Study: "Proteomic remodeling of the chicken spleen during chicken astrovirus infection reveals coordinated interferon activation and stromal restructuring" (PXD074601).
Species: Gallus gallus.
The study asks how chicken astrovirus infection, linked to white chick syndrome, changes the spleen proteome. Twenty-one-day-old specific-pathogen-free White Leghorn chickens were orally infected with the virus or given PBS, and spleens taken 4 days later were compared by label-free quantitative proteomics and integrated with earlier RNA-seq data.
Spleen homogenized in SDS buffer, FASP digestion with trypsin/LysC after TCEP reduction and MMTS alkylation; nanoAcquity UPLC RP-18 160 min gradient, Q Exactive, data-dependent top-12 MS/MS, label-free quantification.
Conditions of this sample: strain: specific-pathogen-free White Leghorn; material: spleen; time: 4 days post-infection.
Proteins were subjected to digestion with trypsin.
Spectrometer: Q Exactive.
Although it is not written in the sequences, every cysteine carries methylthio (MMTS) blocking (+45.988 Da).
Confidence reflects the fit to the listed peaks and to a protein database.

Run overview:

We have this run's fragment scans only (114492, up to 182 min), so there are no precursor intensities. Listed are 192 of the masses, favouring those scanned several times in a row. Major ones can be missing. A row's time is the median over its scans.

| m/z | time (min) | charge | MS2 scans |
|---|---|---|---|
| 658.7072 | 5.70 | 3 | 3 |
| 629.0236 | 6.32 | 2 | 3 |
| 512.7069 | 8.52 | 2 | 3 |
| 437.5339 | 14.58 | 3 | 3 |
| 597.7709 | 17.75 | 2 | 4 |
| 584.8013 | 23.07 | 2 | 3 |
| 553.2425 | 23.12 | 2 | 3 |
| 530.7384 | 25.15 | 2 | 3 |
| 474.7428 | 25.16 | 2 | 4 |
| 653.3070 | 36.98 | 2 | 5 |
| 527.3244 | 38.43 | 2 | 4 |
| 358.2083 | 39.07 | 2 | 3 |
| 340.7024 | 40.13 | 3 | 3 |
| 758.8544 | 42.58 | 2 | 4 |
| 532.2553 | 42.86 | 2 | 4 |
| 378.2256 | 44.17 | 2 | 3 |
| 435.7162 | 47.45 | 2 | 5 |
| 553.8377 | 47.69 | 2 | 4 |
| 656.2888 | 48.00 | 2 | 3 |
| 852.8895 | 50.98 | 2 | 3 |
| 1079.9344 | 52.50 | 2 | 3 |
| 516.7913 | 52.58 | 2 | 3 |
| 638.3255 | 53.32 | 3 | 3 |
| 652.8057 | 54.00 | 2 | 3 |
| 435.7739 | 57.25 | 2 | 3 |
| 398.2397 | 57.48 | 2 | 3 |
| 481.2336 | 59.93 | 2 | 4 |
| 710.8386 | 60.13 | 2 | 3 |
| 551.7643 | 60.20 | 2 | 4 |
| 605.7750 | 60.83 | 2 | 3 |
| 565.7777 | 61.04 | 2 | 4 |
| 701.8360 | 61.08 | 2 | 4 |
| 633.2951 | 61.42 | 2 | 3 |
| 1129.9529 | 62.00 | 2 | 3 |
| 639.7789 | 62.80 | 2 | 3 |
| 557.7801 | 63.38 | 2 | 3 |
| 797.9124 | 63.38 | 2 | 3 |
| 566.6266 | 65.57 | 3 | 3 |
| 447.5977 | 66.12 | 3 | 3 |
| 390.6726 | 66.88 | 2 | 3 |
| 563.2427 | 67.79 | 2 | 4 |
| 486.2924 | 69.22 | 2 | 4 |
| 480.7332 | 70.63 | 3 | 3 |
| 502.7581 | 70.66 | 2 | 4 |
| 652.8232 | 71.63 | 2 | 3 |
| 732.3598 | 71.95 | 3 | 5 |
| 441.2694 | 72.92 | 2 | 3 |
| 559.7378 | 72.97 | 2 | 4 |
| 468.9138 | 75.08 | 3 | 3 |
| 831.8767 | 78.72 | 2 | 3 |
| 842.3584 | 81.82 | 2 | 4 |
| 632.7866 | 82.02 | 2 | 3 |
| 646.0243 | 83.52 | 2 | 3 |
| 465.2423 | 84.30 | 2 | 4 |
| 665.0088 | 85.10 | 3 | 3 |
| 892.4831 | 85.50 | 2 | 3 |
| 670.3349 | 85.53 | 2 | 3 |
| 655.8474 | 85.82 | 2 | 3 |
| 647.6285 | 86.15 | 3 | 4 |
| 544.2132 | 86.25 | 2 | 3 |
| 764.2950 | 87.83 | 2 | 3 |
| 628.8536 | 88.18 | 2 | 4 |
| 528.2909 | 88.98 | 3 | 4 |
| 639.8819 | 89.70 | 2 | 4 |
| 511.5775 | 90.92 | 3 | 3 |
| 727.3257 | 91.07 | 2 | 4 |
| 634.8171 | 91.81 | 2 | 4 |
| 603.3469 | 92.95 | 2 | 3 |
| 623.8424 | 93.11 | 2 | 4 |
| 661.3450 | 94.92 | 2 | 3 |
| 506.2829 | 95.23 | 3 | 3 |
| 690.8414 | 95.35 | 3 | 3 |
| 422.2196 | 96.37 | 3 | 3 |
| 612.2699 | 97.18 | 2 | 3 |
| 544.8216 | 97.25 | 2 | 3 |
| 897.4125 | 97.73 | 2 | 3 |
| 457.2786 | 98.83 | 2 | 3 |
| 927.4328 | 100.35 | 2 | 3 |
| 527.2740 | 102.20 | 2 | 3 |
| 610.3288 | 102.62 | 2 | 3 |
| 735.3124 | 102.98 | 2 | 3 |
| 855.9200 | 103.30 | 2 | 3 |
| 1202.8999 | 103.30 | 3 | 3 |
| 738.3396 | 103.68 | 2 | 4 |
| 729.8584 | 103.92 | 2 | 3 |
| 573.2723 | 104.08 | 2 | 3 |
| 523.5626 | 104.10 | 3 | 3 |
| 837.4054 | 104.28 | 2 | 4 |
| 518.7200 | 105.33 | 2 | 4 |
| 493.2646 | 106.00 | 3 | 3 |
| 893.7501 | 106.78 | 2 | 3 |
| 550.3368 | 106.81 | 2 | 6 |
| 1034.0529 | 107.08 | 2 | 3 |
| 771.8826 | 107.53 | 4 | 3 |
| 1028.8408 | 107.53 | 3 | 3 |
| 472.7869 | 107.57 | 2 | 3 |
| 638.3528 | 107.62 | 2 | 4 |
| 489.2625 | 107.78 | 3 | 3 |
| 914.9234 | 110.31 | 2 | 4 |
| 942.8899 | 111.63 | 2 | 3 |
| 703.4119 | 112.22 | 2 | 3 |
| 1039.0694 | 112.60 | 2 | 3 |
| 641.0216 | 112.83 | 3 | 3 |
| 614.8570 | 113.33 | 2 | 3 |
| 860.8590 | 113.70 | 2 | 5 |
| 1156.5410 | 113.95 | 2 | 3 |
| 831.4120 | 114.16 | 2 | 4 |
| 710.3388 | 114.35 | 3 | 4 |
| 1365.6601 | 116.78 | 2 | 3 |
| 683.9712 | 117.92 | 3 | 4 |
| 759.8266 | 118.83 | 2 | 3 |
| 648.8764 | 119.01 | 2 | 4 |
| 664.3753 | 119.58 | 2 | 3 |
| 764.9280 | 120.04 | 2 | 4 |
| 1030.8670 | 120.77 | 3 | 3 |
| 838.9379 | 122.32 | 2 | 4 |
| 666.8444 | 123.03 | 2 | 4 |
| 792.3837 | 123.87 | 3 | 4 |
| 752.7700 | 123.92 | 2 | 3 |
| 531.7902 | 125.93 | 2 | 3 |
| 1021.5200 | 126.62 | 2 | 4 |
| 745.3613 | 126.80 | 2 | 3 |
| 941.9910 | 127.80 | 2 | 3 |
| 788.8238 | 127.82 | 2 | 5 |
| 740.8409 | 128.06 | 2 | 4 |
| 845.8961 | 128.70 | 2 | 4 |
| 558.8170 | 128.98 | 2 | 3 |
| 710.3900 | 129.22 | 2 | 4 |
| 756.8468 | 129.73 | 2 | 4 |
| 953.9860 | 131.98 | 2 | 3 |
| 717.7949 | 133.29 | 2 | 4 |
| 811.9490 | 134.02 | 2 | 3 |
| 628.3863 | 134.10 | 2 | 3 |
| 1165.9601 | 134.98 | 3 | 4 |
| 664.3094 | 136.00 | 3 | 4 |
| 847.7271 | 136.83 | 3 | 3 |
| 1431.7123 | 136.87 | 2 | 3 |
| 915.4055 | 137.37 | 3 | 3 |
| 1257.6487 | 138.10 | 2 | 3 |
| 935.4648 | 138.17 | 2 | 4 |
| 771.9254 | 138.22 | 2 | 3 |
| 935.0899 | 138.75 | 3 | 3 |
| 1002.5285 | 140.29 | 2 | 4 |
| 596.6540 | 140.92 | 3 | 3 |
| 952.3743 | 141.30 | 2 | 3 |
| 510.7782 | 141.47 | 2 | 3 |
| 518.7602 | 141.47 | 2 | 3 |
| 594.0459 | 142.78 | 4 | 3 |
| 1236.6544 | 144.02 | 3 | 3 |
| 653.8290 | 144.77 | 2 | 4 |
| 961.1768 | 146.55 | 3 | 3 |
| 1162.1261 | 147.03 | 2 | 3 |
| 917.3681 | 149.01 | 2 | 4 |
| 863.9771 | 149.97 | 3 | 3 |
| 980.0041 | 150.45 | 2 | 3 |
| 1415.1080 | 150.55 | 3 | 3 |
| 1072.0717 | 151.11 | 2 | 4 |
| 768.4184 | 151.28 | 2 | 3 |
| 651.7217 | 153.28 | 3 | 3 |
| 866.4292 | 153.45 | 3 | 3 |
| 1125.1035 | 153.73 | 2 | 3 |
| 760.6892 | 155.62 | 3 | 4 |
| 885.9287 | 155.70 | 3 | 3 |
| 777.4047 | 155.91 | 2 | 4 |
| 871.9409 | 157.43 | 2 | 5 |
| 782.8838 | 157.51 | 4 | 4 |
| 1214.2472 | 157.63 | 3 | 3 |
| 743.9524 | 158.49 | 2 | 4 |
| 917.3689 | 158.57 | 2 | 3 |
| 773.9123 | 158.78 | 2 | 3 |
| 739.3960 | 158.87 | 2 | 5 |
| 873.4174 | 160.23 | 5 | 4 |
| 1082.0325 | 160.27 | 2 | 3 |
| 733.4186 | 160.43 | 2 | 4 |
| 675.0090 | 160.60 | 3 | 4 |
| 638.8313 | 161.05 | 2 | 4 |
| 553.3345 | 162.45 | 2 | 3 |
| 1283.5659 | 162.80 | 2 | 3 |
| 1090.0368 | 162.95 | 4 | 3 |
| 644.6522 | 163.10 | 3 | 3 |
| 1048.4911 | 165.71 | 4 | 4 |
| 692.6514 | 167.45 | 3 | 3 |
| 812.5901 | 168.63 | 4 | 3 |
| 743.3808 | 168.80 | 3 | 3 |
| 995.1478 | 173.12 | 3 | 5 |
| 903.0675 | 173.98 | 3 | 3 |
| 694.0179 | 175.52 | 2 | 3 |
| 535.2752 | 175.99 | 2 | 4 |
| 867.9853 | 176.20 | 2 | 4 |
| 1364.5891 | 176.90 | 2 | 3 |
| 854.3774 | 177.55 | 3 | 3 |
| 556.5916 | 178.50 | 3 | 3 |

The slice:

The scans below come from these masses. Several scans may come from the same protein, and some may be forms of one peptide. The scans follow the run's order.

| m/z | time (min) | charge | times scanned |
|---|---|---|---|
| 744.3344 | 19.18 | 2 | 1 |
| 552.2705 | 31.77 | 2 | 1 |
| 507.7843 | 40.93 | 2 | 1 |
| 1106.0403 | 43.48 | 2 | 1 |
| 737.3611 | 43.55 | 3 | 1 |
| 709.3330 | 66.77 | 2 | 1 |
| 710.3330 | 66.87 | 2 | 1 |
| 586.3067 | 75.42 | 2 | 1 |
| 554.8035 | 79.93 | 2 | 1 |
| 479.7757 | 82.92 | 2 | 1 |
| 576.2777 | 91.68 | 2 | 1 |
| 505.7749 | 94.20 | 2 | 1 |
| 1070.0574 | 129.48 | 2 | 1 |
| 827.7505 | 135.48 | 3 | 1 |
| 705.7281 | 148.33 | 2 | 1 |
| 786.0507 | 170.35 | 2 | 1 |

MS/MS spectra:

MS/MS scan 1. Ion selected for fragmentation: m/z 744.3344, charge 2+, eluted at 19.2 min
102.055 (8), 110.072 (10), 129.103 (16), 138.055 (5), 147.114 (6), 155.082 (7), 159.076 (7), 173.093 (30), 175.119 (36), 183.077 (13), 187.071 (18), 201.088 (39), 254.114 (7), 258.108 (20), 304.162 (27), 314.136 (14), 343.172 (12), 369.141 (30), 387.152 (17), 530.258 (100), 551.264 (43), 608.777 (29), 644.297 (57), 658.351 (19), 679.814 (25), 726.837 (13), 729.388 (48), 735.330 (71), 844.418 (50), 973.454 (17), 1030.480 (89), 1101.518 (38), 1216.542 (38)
Putative IDs:
1) EAADAGEDAKPEER	very high
Identified fragments:
* 102.055 = a1
* 159.076 = internal-AD-28
* 173.093 = a2
* 175.119 = y1
* 183.077 = b2-18
* 187.071 = internal-AD
* 201.088 = b2
* 254.114 = b3-18
* 258.108 = internal-AAD
* 304.162 = y2
* 369.141 = b4-18
* 387.152 = b4
* 530.258 = y4
* 551.264 = y10^2+
* 608.777 = y11^2+
* 644.297 = y12^2+
* 658.351 = y5
* 679.814 = y13^2+
* 729.388 = y6
* 735.330 = precursor-18^2+
* 844.418 = y7
* 973.454 = y8
* 1030.480 = y9
* 1101.518 = y10
* 1216.542 = y11

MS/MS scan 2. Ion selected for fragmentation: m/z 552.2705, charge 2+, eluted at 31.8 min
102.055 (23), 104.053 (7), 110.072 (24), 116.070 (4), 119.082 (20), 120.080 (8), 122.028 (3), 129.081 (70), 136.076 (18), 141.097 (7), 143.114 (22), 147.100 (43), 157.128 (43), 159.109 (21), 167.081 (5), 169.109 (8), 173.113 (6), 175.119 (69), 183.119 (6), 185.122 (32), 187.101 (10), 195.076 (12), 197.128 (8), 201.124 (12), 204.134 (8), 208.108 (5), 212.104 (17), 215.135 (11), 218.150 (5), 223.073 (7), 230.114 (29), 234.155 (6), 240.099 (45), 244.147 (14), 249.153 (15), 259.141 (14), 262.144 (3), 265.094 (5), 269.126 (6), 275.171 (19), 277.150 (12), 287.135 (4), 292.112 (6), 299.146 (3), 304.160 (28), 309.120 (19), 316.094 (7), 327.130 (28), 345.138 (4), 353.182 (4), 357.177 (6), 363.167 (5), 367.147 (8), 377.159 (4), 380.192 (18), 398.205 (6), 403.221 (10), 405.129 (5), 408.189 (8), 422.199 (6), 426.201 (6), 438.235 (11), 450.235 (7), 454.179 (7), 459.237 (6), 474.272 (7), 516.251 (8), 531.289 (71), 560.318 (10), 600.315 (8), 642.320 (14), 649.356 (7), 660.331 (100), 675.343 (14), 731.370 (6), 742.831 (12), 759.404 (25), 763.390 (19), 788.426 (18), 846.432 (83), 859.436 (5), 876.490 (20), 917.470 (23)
Putative IDs:
1) EQSVEGAVER	very high
Identified fragments:
* 102.055 = a1
* 175.119 = y1
* 230.114 = a2
* 240.099 = b2-18
* 287.135 = y2-17
* 304.160 = y2
* 327.130 = b3-18
* 345.138 = b3
* 357.177 = internal-VEGA
* 426.201 = b4-18
* 474.272 = y4
* 531.289 = y5
* 642.320 = y6-18
* 660.331 = y6
* 759.404 = y7
* 846.432 = y8

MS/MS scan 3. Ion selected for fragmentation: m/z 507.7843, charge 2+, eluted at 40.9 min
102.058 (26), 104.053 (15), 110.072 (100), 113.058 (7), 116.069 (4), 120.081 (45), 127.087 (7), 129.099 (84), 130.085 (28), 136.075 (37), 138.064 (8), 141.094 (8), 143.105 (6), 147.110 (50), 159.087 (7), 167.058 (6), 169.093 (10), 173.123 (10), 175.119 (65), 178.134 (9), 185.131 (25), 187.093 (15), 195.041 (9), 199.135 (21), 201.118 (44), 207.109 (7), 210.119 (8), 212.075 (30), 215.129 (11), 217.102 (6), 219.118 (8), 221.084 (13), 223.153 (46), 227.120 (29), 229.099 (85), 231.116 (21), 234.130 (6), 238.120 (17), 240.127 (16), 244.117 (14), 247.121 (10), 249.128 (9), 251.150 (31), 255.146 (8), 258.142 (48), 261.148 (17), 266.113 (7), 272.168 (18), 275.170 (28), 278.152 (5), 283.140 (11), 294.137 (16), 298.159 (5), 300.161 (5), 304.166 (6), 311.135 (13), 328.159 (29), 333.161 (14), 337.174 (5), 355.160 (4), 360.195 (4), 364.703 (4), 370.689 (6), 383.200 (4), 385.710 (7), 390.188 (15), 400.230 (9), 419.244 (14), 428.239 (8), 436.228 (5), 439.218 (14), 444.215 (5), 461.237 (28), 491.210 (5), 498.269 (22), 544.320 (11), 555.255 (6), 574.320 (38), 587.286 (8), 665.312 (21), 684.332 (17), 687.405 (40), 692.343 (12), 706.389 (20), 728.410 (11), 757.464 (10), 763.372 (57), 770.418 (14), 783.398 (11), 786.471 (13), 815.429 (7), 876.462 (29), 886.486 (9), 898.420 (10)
Putative IDs:
1) NNVLLADQK	very high
Identified fragments:
* 130.085 = y1-17
* 147.110 = y1
* 258.142 = y2-17
* 275.170 = y2
* 300.161 = a3
* 311.135 = b3-17
* 328.159 = b3
* 444.215 = y4-17
* 461.237 = y4
* 574.320 = y5
* 687.405 = y6
* 786.471 = y7

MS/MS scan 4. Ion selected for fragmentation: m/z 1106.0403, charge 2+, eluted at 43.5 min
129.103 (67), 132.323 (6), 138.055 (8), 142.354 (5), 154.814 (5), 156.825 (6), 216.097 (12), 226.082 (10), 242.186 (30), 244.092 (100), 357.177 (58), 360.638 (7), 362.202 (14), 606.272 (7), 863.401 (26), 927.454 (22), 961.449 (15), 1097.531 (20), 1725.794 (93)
Putative IDs:
1) NELKPASSDGLHGNALEDSQK at M+1	high
Identified fragments:
* 129.103 = y1-18
* 216.097 = a2
* 226.082 = b2-18
* 242.186 = internal-LK
* 244.092 = b2
* 357.177 = b3
* 362.202 = y3
* 606.272 = y5
* 863.401 = y17^2+
* 927.454 = y18^2+
* 961.449 = y9
* 1725.794 = y17

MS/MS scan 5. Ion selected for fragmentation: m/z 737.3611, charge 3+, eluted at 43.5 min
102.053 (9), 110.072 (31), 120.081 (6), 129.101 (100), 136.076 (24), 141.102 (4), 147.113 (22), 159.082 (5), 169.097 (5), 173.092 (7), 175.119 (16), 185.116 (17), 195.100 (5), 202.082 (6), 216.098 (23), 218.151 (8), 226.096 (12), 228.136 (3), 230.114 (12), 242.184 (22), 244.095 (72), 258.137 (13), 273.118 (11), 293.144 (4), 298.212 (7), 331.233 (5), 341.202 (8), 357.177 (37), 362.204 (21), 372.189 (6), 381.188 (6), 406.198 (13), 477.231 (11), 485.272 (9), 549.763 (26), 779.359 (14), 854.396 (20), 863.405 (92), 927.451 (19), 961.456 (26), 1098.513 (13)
Putative IDs:
1) NELKPASSDGLHGNALEDSQK	high
Identified fragments:
* 110.072 = H immonium
* 129.101 = y1-18
* 141.102 = internal-PA-28
* 147.113 = y1
* 169.097 = internal-PA
* 173.092 = y3-17^2+
* 216.098 = a2
* 230.114 = y4-18^2+
* 244.095 = b2
* 357.177 = b3
* 362.204 = y3
* 477.231 = y4
* 485.272 = b4
* 549.763 = y10^2+
* 779.359 = y15^2+
* 854.396 = y17-18^2+
* 863.405 = y17^2+
* 927.451 = y18^2+
* 961.456 = y9
* 1098.513 = y10

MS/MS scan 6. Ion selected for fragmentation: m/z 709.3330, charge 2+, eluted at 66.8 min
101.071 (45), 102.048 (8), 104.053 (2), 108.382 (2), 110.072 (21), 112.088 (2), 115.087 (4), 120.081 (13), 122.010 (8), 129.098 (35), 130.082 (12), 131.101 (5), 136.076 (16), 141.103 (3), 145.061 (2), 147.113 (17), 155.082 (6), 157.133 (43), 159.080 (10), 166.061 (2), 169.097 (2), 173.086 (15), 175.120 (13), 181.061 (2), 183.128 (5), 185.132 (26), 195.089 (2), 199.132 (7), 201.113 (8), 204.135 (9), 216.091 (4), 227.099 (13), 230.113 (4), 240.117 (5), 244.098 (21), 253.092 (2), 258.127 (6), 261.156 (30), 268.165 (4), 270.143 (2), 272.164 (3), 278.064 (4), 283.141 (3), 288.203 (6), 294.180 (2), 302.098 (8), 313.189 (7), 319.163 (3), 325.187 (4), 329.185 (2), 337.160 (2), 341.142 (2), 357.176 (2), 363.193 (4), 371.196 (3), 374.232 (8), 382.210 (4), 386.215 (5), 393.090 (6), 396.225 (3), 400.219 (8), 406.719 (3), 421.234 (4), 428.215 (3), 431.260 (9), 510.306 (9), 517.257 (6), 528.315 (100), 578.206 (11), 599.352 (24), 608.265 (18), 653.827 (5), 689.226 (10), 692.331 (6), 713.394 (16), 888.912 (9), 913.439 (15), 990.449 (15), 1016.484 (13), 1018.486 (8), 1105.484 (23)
Putative IDs:
1) ALQDCQNAPGLGGK	very high
Identified fragments:
* 101.071 = Q immonium
* 141.103 = internal-AP-28
* 147.113 = y1
* 155.082 = internal-PG
* 157.133 = a2
* 169.097 = internal-AP
* 185.132 = b2
* 204.135 = y2
* 261.156 = y3
* 268.165 = internal-PGL
* 278.064 = internal-CQ
* 283.141 = internal-NAP
* 313.189 = b3
* 325.187 = internal-PGLG
* 357.176 = internal-LQD
* 382.210 = internal-PGLGG
* 393.090 = internal-QDC
* 400.219 = a4
* 421.234 = y9^2+
* 428.215 = b4
* 431.260 = y5
* 528.315 = y6
* 599.352 = y7
* 608.265 = y12-18^2+
* 713.394 = y8
* 990.449 = y10
* 1105.484 = y11

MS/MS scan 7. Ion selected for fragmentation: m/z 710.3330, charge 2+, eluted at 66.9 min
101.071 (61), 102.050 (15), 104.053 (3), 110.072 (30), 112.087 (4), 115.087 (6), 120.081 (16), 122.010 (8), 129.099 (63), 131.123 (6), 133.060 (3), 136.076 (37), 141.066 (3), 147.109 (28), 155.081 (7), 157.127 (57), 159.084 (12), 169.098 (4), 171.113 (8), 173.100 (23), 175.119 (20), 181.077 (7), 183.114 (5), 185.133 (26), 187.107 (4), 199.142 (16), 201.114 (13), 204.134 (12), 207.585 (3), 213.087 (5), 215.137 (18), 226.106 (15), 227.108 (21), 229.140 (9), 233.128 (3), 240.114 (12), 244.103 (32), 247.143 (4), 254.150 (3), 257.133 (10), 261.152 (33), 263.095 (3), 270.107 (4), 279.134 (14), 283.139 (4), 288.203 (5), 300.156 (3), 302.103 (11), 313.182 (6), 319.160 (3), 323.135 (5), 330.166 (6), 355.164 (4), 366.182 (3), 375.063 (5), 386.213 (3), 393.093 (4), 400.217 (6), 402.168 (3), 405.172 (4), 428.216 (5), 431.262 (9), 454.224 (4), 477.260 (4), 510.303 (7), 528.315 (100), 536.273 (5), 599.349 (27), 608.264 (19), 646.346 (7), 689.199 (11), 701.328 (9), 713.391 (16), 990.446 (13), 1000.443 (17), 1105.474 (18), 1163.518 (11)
Putative IDs:
1) ALQDCQNAPGLGGK at M+2	very high
Identified fragments:
* 101.071 = Q immonium
* 187.107 = y2-17
* 204.134 = y2
* 261.152 = y3
* 283.139 = internal-NAP
* 313.182 = b3
* 400.217 = a4
* 428.216 = b4
* 431.262 = y5
* 528.315 = y6
* 599.349 = y7
* 608.264 = y12-18^2+
* 713.391 = y8
* 990.446 = y10
* 1105.474 = y11

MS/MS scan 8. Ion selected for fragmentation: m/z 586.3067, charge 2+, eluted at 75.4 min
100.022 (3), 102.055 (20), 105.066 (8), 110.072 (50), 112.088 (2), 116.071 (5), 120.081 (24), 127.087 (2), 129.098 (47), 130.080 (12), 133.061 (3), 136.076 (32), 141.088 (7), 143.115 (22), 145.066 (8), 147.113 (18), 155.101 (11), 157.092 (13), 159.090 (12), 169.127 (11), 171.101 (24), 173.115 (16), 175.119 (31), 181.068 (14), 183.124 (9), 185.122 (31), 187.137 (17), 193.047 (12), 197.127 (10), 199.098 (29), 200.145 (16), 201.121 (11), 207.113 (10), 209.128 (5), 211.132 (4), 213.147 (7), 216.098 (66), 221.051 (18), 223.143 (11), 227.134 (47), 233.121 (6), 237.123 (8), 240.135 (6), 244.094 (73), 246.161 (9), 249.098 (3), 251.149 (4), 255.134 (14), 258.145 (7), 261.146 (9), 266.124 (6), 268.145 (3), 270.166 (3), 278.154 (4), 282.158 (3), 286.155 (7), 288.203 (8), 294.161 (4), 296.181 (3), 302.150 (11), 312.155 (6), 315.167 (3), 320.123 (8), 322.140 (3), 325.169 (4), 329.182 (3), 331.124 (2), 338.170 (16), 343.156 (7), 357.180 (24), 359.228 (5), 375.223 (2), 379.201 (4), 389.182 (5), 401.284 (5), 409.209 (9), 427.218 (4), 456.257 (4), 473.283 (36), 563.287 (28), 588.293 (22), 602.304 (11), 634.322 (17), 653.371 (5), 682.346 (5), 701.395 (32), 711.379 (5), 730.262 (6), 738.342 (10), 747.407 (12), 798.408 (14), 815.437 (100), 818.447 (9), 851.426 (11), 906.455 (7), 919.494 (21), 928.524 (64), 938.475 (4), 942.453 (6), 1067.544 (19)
Putative IDs:
1) NEINIDNLAR	very high
Identified fragments:
* 102.055 = E immonium
* 112.088 = R-17 immonium
* 175.119 = y1
* 216.098 = a2
* 244.094 = b2
* 246.161 = y2
* 329.182 = a3
* 357.180 = b3
* 456.257 = y4-17
* 473.283 = y4
* 701.395 = y6
* 798.408 = y7-17
* 815.437 = y7
* 928.524 = y8

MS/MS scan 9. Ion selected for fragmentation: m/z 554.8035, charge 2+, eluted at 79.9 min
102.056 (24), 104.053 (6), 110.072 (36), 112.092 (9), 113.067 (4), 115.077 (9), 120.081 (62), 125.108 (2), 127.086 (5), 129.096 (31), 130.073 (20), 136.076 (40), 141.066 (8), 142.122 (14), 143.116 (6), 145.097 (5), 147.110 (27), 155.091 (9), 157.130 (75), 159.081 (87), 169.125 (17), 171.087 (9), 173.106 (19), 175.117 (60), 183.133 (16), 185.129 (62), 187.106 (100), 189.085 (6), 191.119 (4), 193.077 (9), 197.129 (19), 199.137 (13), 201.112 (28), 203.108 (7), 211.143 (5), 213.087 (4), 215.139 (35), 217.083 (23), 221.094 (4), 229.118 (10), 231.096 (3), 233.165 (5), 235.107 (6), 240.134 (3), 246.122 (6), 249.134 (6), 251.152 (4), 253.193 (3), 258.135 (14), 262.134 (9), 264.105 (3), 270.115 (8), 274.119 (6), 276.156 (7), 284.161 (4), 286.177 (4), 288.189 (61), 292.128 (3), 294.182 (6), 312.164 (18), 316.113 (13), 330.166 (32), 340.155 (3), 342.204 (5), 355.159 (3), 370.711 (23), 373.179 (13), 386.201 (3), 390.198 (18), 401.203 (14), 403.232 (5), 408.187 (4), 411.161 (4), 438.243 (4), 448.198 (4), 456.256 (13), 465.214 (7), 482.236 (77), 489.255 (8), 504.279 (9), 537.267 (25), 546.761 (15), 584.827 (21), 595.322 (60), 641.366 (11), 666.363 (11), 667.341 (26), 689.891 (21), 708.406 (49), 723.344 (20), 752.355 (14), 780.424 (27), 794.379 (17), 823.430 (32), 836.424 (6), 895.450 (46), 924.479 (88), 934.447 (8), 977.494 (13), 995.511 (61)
Putative IDs:
1) IATDLLGYSR	very high
Identified fragments:
* 136.076 = Y immonium
* 175.117 = y1
* 185.129 = b2
* 286.177 = b3
* 342.204 = internal-DLL
* 401.203 = b4
* 408.187 = y3-17
* 465.214 = y4-17
* 482.236 = y4
* 489.255 = y9-18^2+
* 595.322 = y5
* 708.406 = y6
* 823.430 = y7
* 924.479 = y8
* 977.494 = y9-18
* 995.511 = y9
Further peaks fit a co-eluting peptide: ITDLYTDLR [z=2] - b2 215.139, b3 330.166, y3 403.232, y4 504.279, y5 667.341, y6 780.424, y7 895.450

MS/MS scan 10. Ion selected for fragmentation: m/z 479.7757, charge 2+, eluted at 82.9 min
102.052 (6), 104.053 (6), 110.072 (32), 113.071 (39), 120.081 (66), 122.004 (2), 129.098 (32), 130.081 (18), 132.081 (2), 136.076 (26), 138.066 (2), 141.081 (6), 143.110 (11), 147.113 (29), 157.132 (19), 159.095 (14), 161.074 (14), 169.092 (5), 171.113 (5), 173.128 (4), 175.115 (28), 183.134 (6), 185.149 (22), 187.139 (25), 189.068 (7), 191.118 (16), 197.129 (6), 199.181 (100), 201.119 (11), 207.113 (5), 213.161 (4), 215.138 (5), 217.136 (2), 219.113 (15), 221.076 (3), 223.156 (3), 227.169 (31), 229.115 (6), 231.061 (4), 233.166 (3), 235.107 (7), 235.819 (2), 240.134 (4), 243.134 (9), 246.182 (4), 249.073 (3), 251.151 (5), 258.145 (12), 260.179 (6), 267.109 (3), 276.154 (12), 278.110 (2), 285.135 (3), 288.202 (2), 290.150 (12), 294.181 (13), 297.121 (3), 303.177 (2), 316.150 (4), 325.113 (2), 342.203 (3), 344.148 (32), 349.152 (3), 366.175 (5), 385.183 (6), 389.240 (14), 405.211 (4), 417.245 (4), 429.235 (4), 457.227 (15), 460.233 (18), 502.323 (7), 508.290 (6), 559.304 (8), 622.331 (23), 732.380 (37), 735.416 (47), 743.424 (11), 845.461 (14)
Putative IDs:
1) LIDDILEK	very high
Identified fragments:
* 147.113 = y1
* 199.181 = a2
* 258.145 = y2-18
* 276.154 = y2
* 342.203 = b3
* 344.148 = internal-IDD
* 389.240 = y3
* 429.235 = a4
* 457.227 = b4
* 502.323 = y4
* 732.380 = y6
* 845.461 = y7

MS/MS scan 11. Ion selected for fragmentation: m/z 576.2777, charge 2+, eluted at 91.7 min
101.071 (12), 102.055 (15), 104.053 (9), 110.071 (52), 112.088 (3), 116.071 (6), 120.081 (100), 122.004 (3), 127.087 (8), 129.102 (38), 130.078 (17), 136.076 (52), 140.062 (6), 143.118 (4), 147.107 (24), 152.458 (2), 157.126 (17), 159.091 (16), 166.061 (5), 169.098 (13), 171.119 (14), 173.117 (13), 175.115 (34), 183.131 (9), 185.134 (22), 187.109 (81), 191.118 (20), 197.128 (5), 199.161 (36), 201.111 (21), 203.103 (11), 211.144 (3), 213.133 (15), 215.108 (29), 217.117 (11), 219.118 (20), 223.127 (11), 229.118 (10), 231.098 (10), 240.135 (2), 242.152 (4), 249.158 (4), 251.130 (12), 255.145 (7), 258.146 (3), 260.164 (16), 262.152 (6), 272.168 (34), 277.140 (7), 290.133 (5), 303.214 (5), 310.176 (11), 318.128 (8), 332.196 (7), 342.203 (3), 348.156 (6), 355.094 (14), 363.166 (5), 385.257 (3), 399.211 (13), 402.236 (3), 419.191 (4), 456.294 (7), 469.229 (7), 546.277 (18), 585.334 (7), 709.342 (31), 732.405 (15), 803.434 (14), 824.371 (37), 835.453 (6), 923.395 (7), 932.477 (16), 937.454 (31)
Putative IDs:
1) DVLDYFHSR	very high
Identified fragments:
* 110.071 = H immonium
* 112.088 = R-17 immonium
* 120.081 = F immonium
* 136.076 = Y immonium
* 187.109 = a2
* 262.152 = y2
* 310.176 = b3-18
* 399.211 = y3
* 469.229 = y7^2+
* 546.277 = y4
* 709.342 = y5
* 824.371 = y6
* 937.454 = y7

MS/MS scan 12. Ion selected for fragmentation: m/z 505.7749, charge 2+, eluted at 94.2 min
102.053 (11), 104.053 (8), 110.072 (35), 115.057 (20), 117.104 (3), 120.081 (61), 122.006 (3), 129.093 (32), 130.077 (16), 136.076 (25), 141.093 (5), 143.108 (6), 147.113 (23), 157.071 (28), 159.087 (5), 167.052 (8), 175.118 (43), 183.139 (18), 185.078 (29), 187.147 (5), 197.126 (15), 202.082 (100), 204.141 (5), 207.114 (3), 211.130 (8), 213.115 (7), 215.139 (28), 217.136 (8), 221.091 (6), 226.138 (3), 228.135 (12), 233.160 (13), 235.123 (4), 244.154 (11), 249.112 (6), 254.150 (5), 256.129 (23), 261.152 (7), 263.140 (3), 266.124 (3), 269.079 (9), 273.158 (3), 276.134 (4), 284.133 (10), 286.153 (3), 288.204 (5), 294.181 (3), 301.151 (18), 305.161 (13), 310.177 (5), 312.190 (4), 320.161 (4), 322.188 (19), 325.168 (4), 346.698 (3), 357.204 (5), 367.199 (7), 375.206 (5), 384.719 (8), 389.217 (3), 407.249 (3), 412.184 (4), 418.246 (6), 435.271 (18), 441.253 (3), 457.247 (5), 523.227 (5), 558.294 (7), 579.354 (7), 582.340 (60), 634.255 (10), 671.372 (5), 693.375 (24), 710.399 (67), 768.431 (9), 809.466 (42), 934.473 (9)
Putative IDs:
1) SNVQFLFR	very high
Identified fragments:
* 120.081 = F immonium
* 175.118 = y1
* 202.082 = b2
* 228.135 = internal-VQ
* 273.158 = a3
* 276.134 = internal-QF
* 301.151 = b3
* 305.161 = y2-17
* 322.188 = y2
* 375.206 = internal-VQF
* 389.217 = internal-QFL
* 412.184 = b4-17
* 418.246 = y3-17
* 435.271 = y3
* 582.340 = y4
* 693.375 = y5-17
* 710.399 = y5
* 809.466 = y6

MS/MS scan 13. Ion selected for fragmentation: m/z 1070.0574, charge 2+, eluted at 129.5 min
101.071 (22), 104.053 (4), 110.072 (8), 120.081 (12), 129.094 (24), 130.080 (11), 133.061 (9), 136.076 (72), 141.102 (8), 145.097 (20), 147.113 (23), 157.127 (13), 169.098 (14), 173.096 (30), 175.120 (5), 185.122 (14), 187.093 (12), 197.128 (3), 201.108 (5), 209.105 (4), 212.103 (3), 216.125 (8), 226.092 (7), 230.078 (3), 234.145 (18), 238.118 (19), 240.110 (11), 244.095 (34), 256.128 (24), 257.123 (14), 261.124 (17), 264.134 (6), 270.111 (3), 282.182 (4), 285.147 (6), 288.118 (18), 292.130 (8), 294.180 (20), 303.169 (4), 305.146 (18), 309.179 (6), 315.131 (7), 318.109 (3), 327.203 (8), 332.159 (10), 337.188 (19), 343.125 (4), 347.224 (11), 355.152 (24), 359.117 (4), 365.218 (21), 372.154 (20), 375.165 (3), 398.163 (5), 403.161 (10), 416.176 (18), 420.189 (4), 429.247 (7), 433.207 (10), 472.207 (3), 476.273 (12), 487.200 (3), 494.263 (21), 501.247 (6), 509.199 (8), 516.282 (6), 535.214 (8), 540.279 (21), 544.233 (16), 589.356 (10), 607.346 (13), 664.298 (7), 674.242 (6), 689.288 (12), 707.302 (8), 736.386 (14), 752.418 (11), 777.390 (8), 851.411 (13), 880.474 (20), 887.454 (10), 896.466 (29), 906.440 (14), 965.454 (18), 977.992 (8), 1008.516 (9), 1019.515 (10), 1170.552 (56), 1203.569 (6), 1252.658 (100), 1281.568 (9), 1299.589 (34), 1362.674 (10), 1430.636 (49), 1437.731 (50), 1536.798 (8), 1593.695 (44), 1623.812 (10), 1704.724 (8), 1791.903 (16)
Putative IDs:
1) ALYPASVGQPFQGAYLEISK	very high
Identified fragments:
* 101.071 = Q immonium
* 120.081 = F immonium
* 136.076 = Y immonium
* 147.113 = y1
* 234.145 = y2
* 238.118 = internal-PAS-18
* 256.128 = internal-PAS
* 257.123 = internal-QGA
* 292.130 = internal-GAY
* 332.159 = internal-YPA
* 347.224 = y3
* 420.189 = internal-QGAY
* 476.273 = y4
* 501.247 = internal-QPFQ
* 516.282 = b5
* 540.279 = internal-PASVGQ
* 589.356 = y5
* 752.418 = y6
* 880.474 = y8
* 887.454 = b9
* 896.466 = y17^2+
* 977.992 = y18^2+
* 1008.516 = y9
* 1252.658 = y11
* 1437.731 = y13
* 1536.798 = y14
* 1623.812 = y15
* 1791.903 = y17

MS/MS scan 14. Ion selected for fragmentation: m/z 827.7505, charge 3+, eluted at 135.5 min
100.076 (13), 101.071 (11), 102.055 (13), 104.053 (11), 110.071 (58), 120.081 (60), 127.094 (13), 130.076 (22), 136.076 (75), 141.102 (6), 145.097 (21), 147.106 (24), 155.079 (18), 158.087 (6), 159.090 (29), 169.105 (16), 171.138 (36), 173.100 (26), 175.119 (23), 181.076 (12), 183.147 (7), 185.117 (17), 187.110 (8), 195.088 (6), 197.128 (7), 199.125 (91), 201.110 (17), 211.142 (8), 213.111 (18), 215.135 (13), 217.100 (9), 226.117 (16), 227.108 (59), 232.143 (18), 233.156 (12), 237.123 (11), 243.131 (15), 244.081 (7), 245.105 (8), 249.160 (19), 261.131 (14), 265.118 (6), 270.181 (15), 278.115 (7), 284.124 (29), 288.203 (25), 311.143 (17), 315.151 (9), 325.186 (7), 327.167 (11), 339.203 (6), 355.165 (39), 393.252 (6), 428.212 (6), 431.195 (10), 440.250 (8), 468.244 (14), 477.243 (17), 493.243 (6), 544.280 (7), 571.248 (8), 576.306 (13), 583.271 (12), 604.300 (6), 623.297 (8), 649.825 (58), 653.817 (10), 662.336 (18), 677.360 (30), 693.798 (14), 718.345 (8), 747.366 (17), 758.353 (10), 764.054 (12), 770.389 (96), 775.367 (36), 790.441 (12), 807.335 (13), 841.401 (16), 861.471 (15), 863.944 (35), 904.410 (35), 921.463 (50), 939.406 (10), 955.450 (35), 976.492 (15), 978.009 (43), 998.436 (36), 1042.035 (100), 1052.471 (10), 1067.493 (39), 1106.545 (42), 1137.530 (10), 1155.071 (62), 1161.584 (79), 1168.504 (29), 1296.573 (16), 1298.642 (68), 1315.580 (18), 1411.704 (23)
Putative IDs:
1) ATPEGAIDAMLIHGQDAITVSSAGR	very high
Identified fragments:
* 101.071 = Q immonium
* 102.055 = E immonium
* 104.053 = M immonium
* 110.071 = H immonium
* 145.097 = a2
* 155.079 = b2-18
* 175.119 = y1
* 232.143 = y2
* 284.124 = internal-PEG
* 428.212 = internal-QDAI
* 431.195 = internal-IDAM
* 468.244 = internal-PEGAI
* 477.243 = y5
* 544.280 = y11-17^2+
* 576.306 = y6
* 583.271 = internal-PEGAID
* 649.825 = y13^2+
* 677.360 = y7
* 770.389 = y23^3+
* 790.441 = y8
* 861.471 = y9
* 863.944 = y17^2+
* 921.463 = y18^2+
* 939.406 = b10-18
* 976.492 = y10
* 978.009 = y19^2+
* 1042.035 = y21^2+
* 1106.545 = y22^2+
* 1155.071 = y23^2+
* 1161.584 = y12
* 1298.642 = y13
* 1411.704 = y14
Further peaks fit a co-eluting peptide: VVAAGSPTDWALFTYEGNSNDLR [z=3] - b3 270.181, y2 288.203, y5 604.300, y6 718.345, y7 775.367, y8 904.410

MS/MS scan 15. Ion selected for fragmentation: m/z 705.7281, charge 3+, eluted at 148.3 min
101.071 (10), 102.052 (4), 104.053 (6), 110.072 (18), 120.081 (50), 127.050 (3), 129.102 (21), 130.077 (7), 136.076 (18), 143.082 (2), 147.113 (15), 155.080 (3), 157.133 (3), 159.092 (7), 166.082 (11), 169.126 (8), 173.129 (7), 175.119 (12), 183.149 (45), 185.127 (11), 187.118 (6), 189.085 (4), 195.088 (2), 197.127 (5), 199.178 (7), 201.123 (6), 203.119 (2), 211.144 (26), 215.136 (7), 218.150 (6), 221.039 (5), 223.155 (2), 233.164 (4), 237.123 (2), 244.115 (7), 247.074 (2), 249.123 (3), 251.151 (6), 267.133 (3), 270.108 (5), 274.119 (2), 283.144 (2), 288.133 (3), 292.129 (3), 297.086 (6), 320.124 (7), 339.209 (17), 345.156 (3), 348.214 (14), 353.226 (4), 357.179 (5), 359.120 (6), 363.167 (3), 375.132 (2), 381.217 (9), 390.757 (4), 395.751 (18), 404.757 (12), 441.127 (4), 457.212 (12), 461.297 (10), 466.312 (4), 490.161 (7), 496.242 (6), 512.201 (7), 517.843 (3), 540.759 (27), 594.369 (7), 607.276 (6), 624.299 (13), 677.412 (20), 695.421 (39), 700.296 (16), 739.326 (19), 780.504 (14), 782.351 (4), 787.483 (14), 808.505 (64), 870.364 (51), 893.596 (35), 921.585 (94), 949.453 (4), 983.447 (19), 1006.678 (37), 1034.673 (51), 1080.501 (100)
Putative IDs:
1) RPVLQTLLLPIMDQDYAK at M+1	very high
Identified fragments:
* 101.071 = Q immonium
* 104.053 = M immonium
* 129.102 = y1-18
* 136.076 = Y immonium
* 147.113 = y1
* 183.149 = internal-LP-28
* 197.127 = internal-PV
* 201.123 = y2-17
* 211.144 = internal-LP
* 218.150 = y2
* 247.074 = internal-MD
* 339.209 = b6-18^2+
* 348.214 = b6^2+
* 353.226 = b3
* 359.120 = internal-DQD
* 375.132 = internal-MDQ
* 381.217 = y3
* 395.751 = b7-18^2+
* 404.757 = b7^2+
* 457.212 = internal-PIMD
* 461.297 = b8^2+
* 466.312 = b4
* 490.161 = internal-MDQD
* 496.242 = y4
* 517.843 = b9^2+
* 540.759 = y9^2+
* 594.369 = b5
* 607.276 = y5-17
* 624.299 = y5
* 677.412 = b6-18
* 695.421 = b6
* 700.296 = internal-PIMDQD
* 739.326 = y6
* 780.504 = a7
* 808.505 = b7
* 870.364 = y7
* 893.596 = a8
* 921.585 = b8
* 983.447 = y8
* 1006.678 = a9
* 1034.673 = b9
* 1080.501 = y9

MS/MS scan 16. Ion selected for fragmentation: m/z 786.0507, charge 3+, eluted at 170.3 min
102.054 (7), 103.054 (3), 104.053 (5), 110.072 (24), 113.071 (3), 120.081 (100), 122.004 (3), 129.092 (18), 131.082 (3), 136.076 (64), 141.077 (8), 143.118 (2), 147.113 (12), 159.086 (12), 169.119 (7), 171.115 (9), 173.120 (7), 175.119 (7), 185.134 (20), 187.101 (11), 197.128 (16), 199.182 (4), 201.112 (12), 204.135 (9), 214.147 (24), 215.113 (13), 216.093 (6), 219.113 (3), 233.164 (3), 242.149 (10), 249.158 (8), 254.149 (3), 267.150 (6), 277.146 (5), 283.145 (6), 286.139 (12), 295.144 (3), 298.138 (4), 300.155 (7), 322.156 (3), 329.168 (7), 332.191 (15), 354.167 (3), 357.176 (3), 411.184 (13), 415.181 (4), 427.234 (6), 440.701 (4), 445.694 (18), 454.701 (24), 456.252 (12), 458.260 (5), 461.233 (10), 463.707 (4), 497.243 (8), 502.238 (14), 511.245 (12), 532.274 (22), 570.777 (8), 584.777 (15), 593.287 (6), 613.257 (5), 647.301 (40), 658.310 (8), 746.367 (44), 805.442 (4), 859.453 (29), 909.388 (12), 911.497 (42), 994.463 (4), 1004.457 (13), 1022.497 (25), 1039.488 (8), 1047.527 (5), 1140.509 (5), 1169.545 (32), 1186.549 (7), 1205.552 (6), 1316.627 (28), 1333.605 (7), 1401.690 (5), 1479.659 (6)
Putative IDs:
1) QLEEMAHSIFFYLVDAEQGK at M+1	very high
Identified fragments:
* 102.054 = E immonium
* 104.053 = M immonium
* 110.072 = H immonium
* 120.081 = F immonium
* 136.076 = Y immonium
* 147.113 = y1
* 204.135 = y2
* 242.149 = b2
* 267.150 = internal-FF-28
* 286.139 = internal-VDA
* 295.144 = internal-FF
* 332.191 = y3
* 354.167 = b3-17
* 411.184 = b7-18^2+
* 415.181 = internal-VDAE
* 454.701 = b8-18^2+
* 461.233 = y4
* 463.707 = b8^2+
* 511.245 = b9-18^2+
* 532.274 = y5
* 584.777 = b10-18^2+
* 613.257 = b5-18
* 647.301 = y6
* 658.310 = b11-18^2+
* 746.367 = y7
* 859.453 = y8
* 909.388 = b8-17
* 1022.497 = y9
* 1039.488 = b9
* 1169.545 = b10-17
* 1186.549 = b10
* 1316.627 = y11
* 1333.605 = b11
* 1479.659 = b12-17

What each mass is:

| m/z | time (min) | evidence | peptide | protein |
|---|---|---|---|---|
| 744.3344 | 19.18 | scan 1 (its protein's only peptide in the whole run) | EAADAGEDAKPEER | SUGP2 (rests on one peptide) |
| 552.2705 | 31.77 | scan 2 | EQSVEGAVER | Retinoic acid receptor responder protein 2 (A0A0K0PUH6) |
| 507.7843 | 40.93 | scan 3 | NNVLLADQK | MYO1B |
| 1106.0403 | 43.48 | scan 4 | NELKPASSDGLHGNALEDSQK at M+1 | EMC1 |
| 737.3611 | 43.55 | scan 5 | NELKPASSDGLHGNALEDSQK | EMC1 |
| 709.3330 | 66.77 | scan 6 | ALQDCQNAPGLGGK | C2H6orf52 |
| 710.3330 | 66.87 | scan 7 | ALQDCQNAPGLGGK at M+2 | C2H6orf52 |
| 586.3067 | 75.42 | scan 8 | NEINIDNLAR | EMC1 |
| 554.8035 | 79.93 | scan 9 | IATDLLGYSR | C2H6orf52 |
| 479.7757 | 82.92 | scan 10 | LIDDILEK | PUS1 |
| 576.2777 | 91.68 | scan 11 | DVLDYFHSR | Retinoic acid receptor responder protein 2 (A0A0K0PUH6) |
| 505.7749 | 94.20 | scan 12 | SNVQFLFR | Retinoic acid receptor responder protein 2 (A0A0K0PUH6) |
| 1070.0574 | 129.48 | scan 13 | ALYPASVGQPFQGAYLEISK | MYO1B |
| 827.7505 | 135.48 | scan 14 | ATPEGAIDAMLIHGQDAITVSSAGR | EMC1 |
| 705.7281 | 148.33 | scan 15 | RPVLQTLLLPIMDQDYAK at M+1 | EMC1 |
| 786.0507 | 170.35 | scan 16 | QLEEMAHSIFFYLVDAEQGK at M+1 | EMC1 |

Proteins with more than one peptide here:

- Scans 2, 11 and 12: 3 peptides of Retinoic acid receptor responder protein 2 (A0A0K0PUH6). These scans cover residues 29-55 of its 162 residues.
- Scans 3 and 13: 2 peptides of Unconventional myosin-Ib (MYO1B, A0A8V0YUG2). These scans cover residues 953-972 and 1013-1021 of its 1136 residues.
- Scans 4, 5, 8, 14, 15 and 16: 5 peptides of ER membrane protein complex subunit 1 (EMC1, Q5ZL00). These scans cover residues 75-99, 334-354, 508-517, 611-628 and 651-670 of its 983 residues.
- Scans 6, 7 and 9: 2 peptides of tRNA selenocysteine-associated protein 1 (C2H6orf52, A0A1D5NX87). These scans cover residues 87-96 and 112-125 of its 261 residues.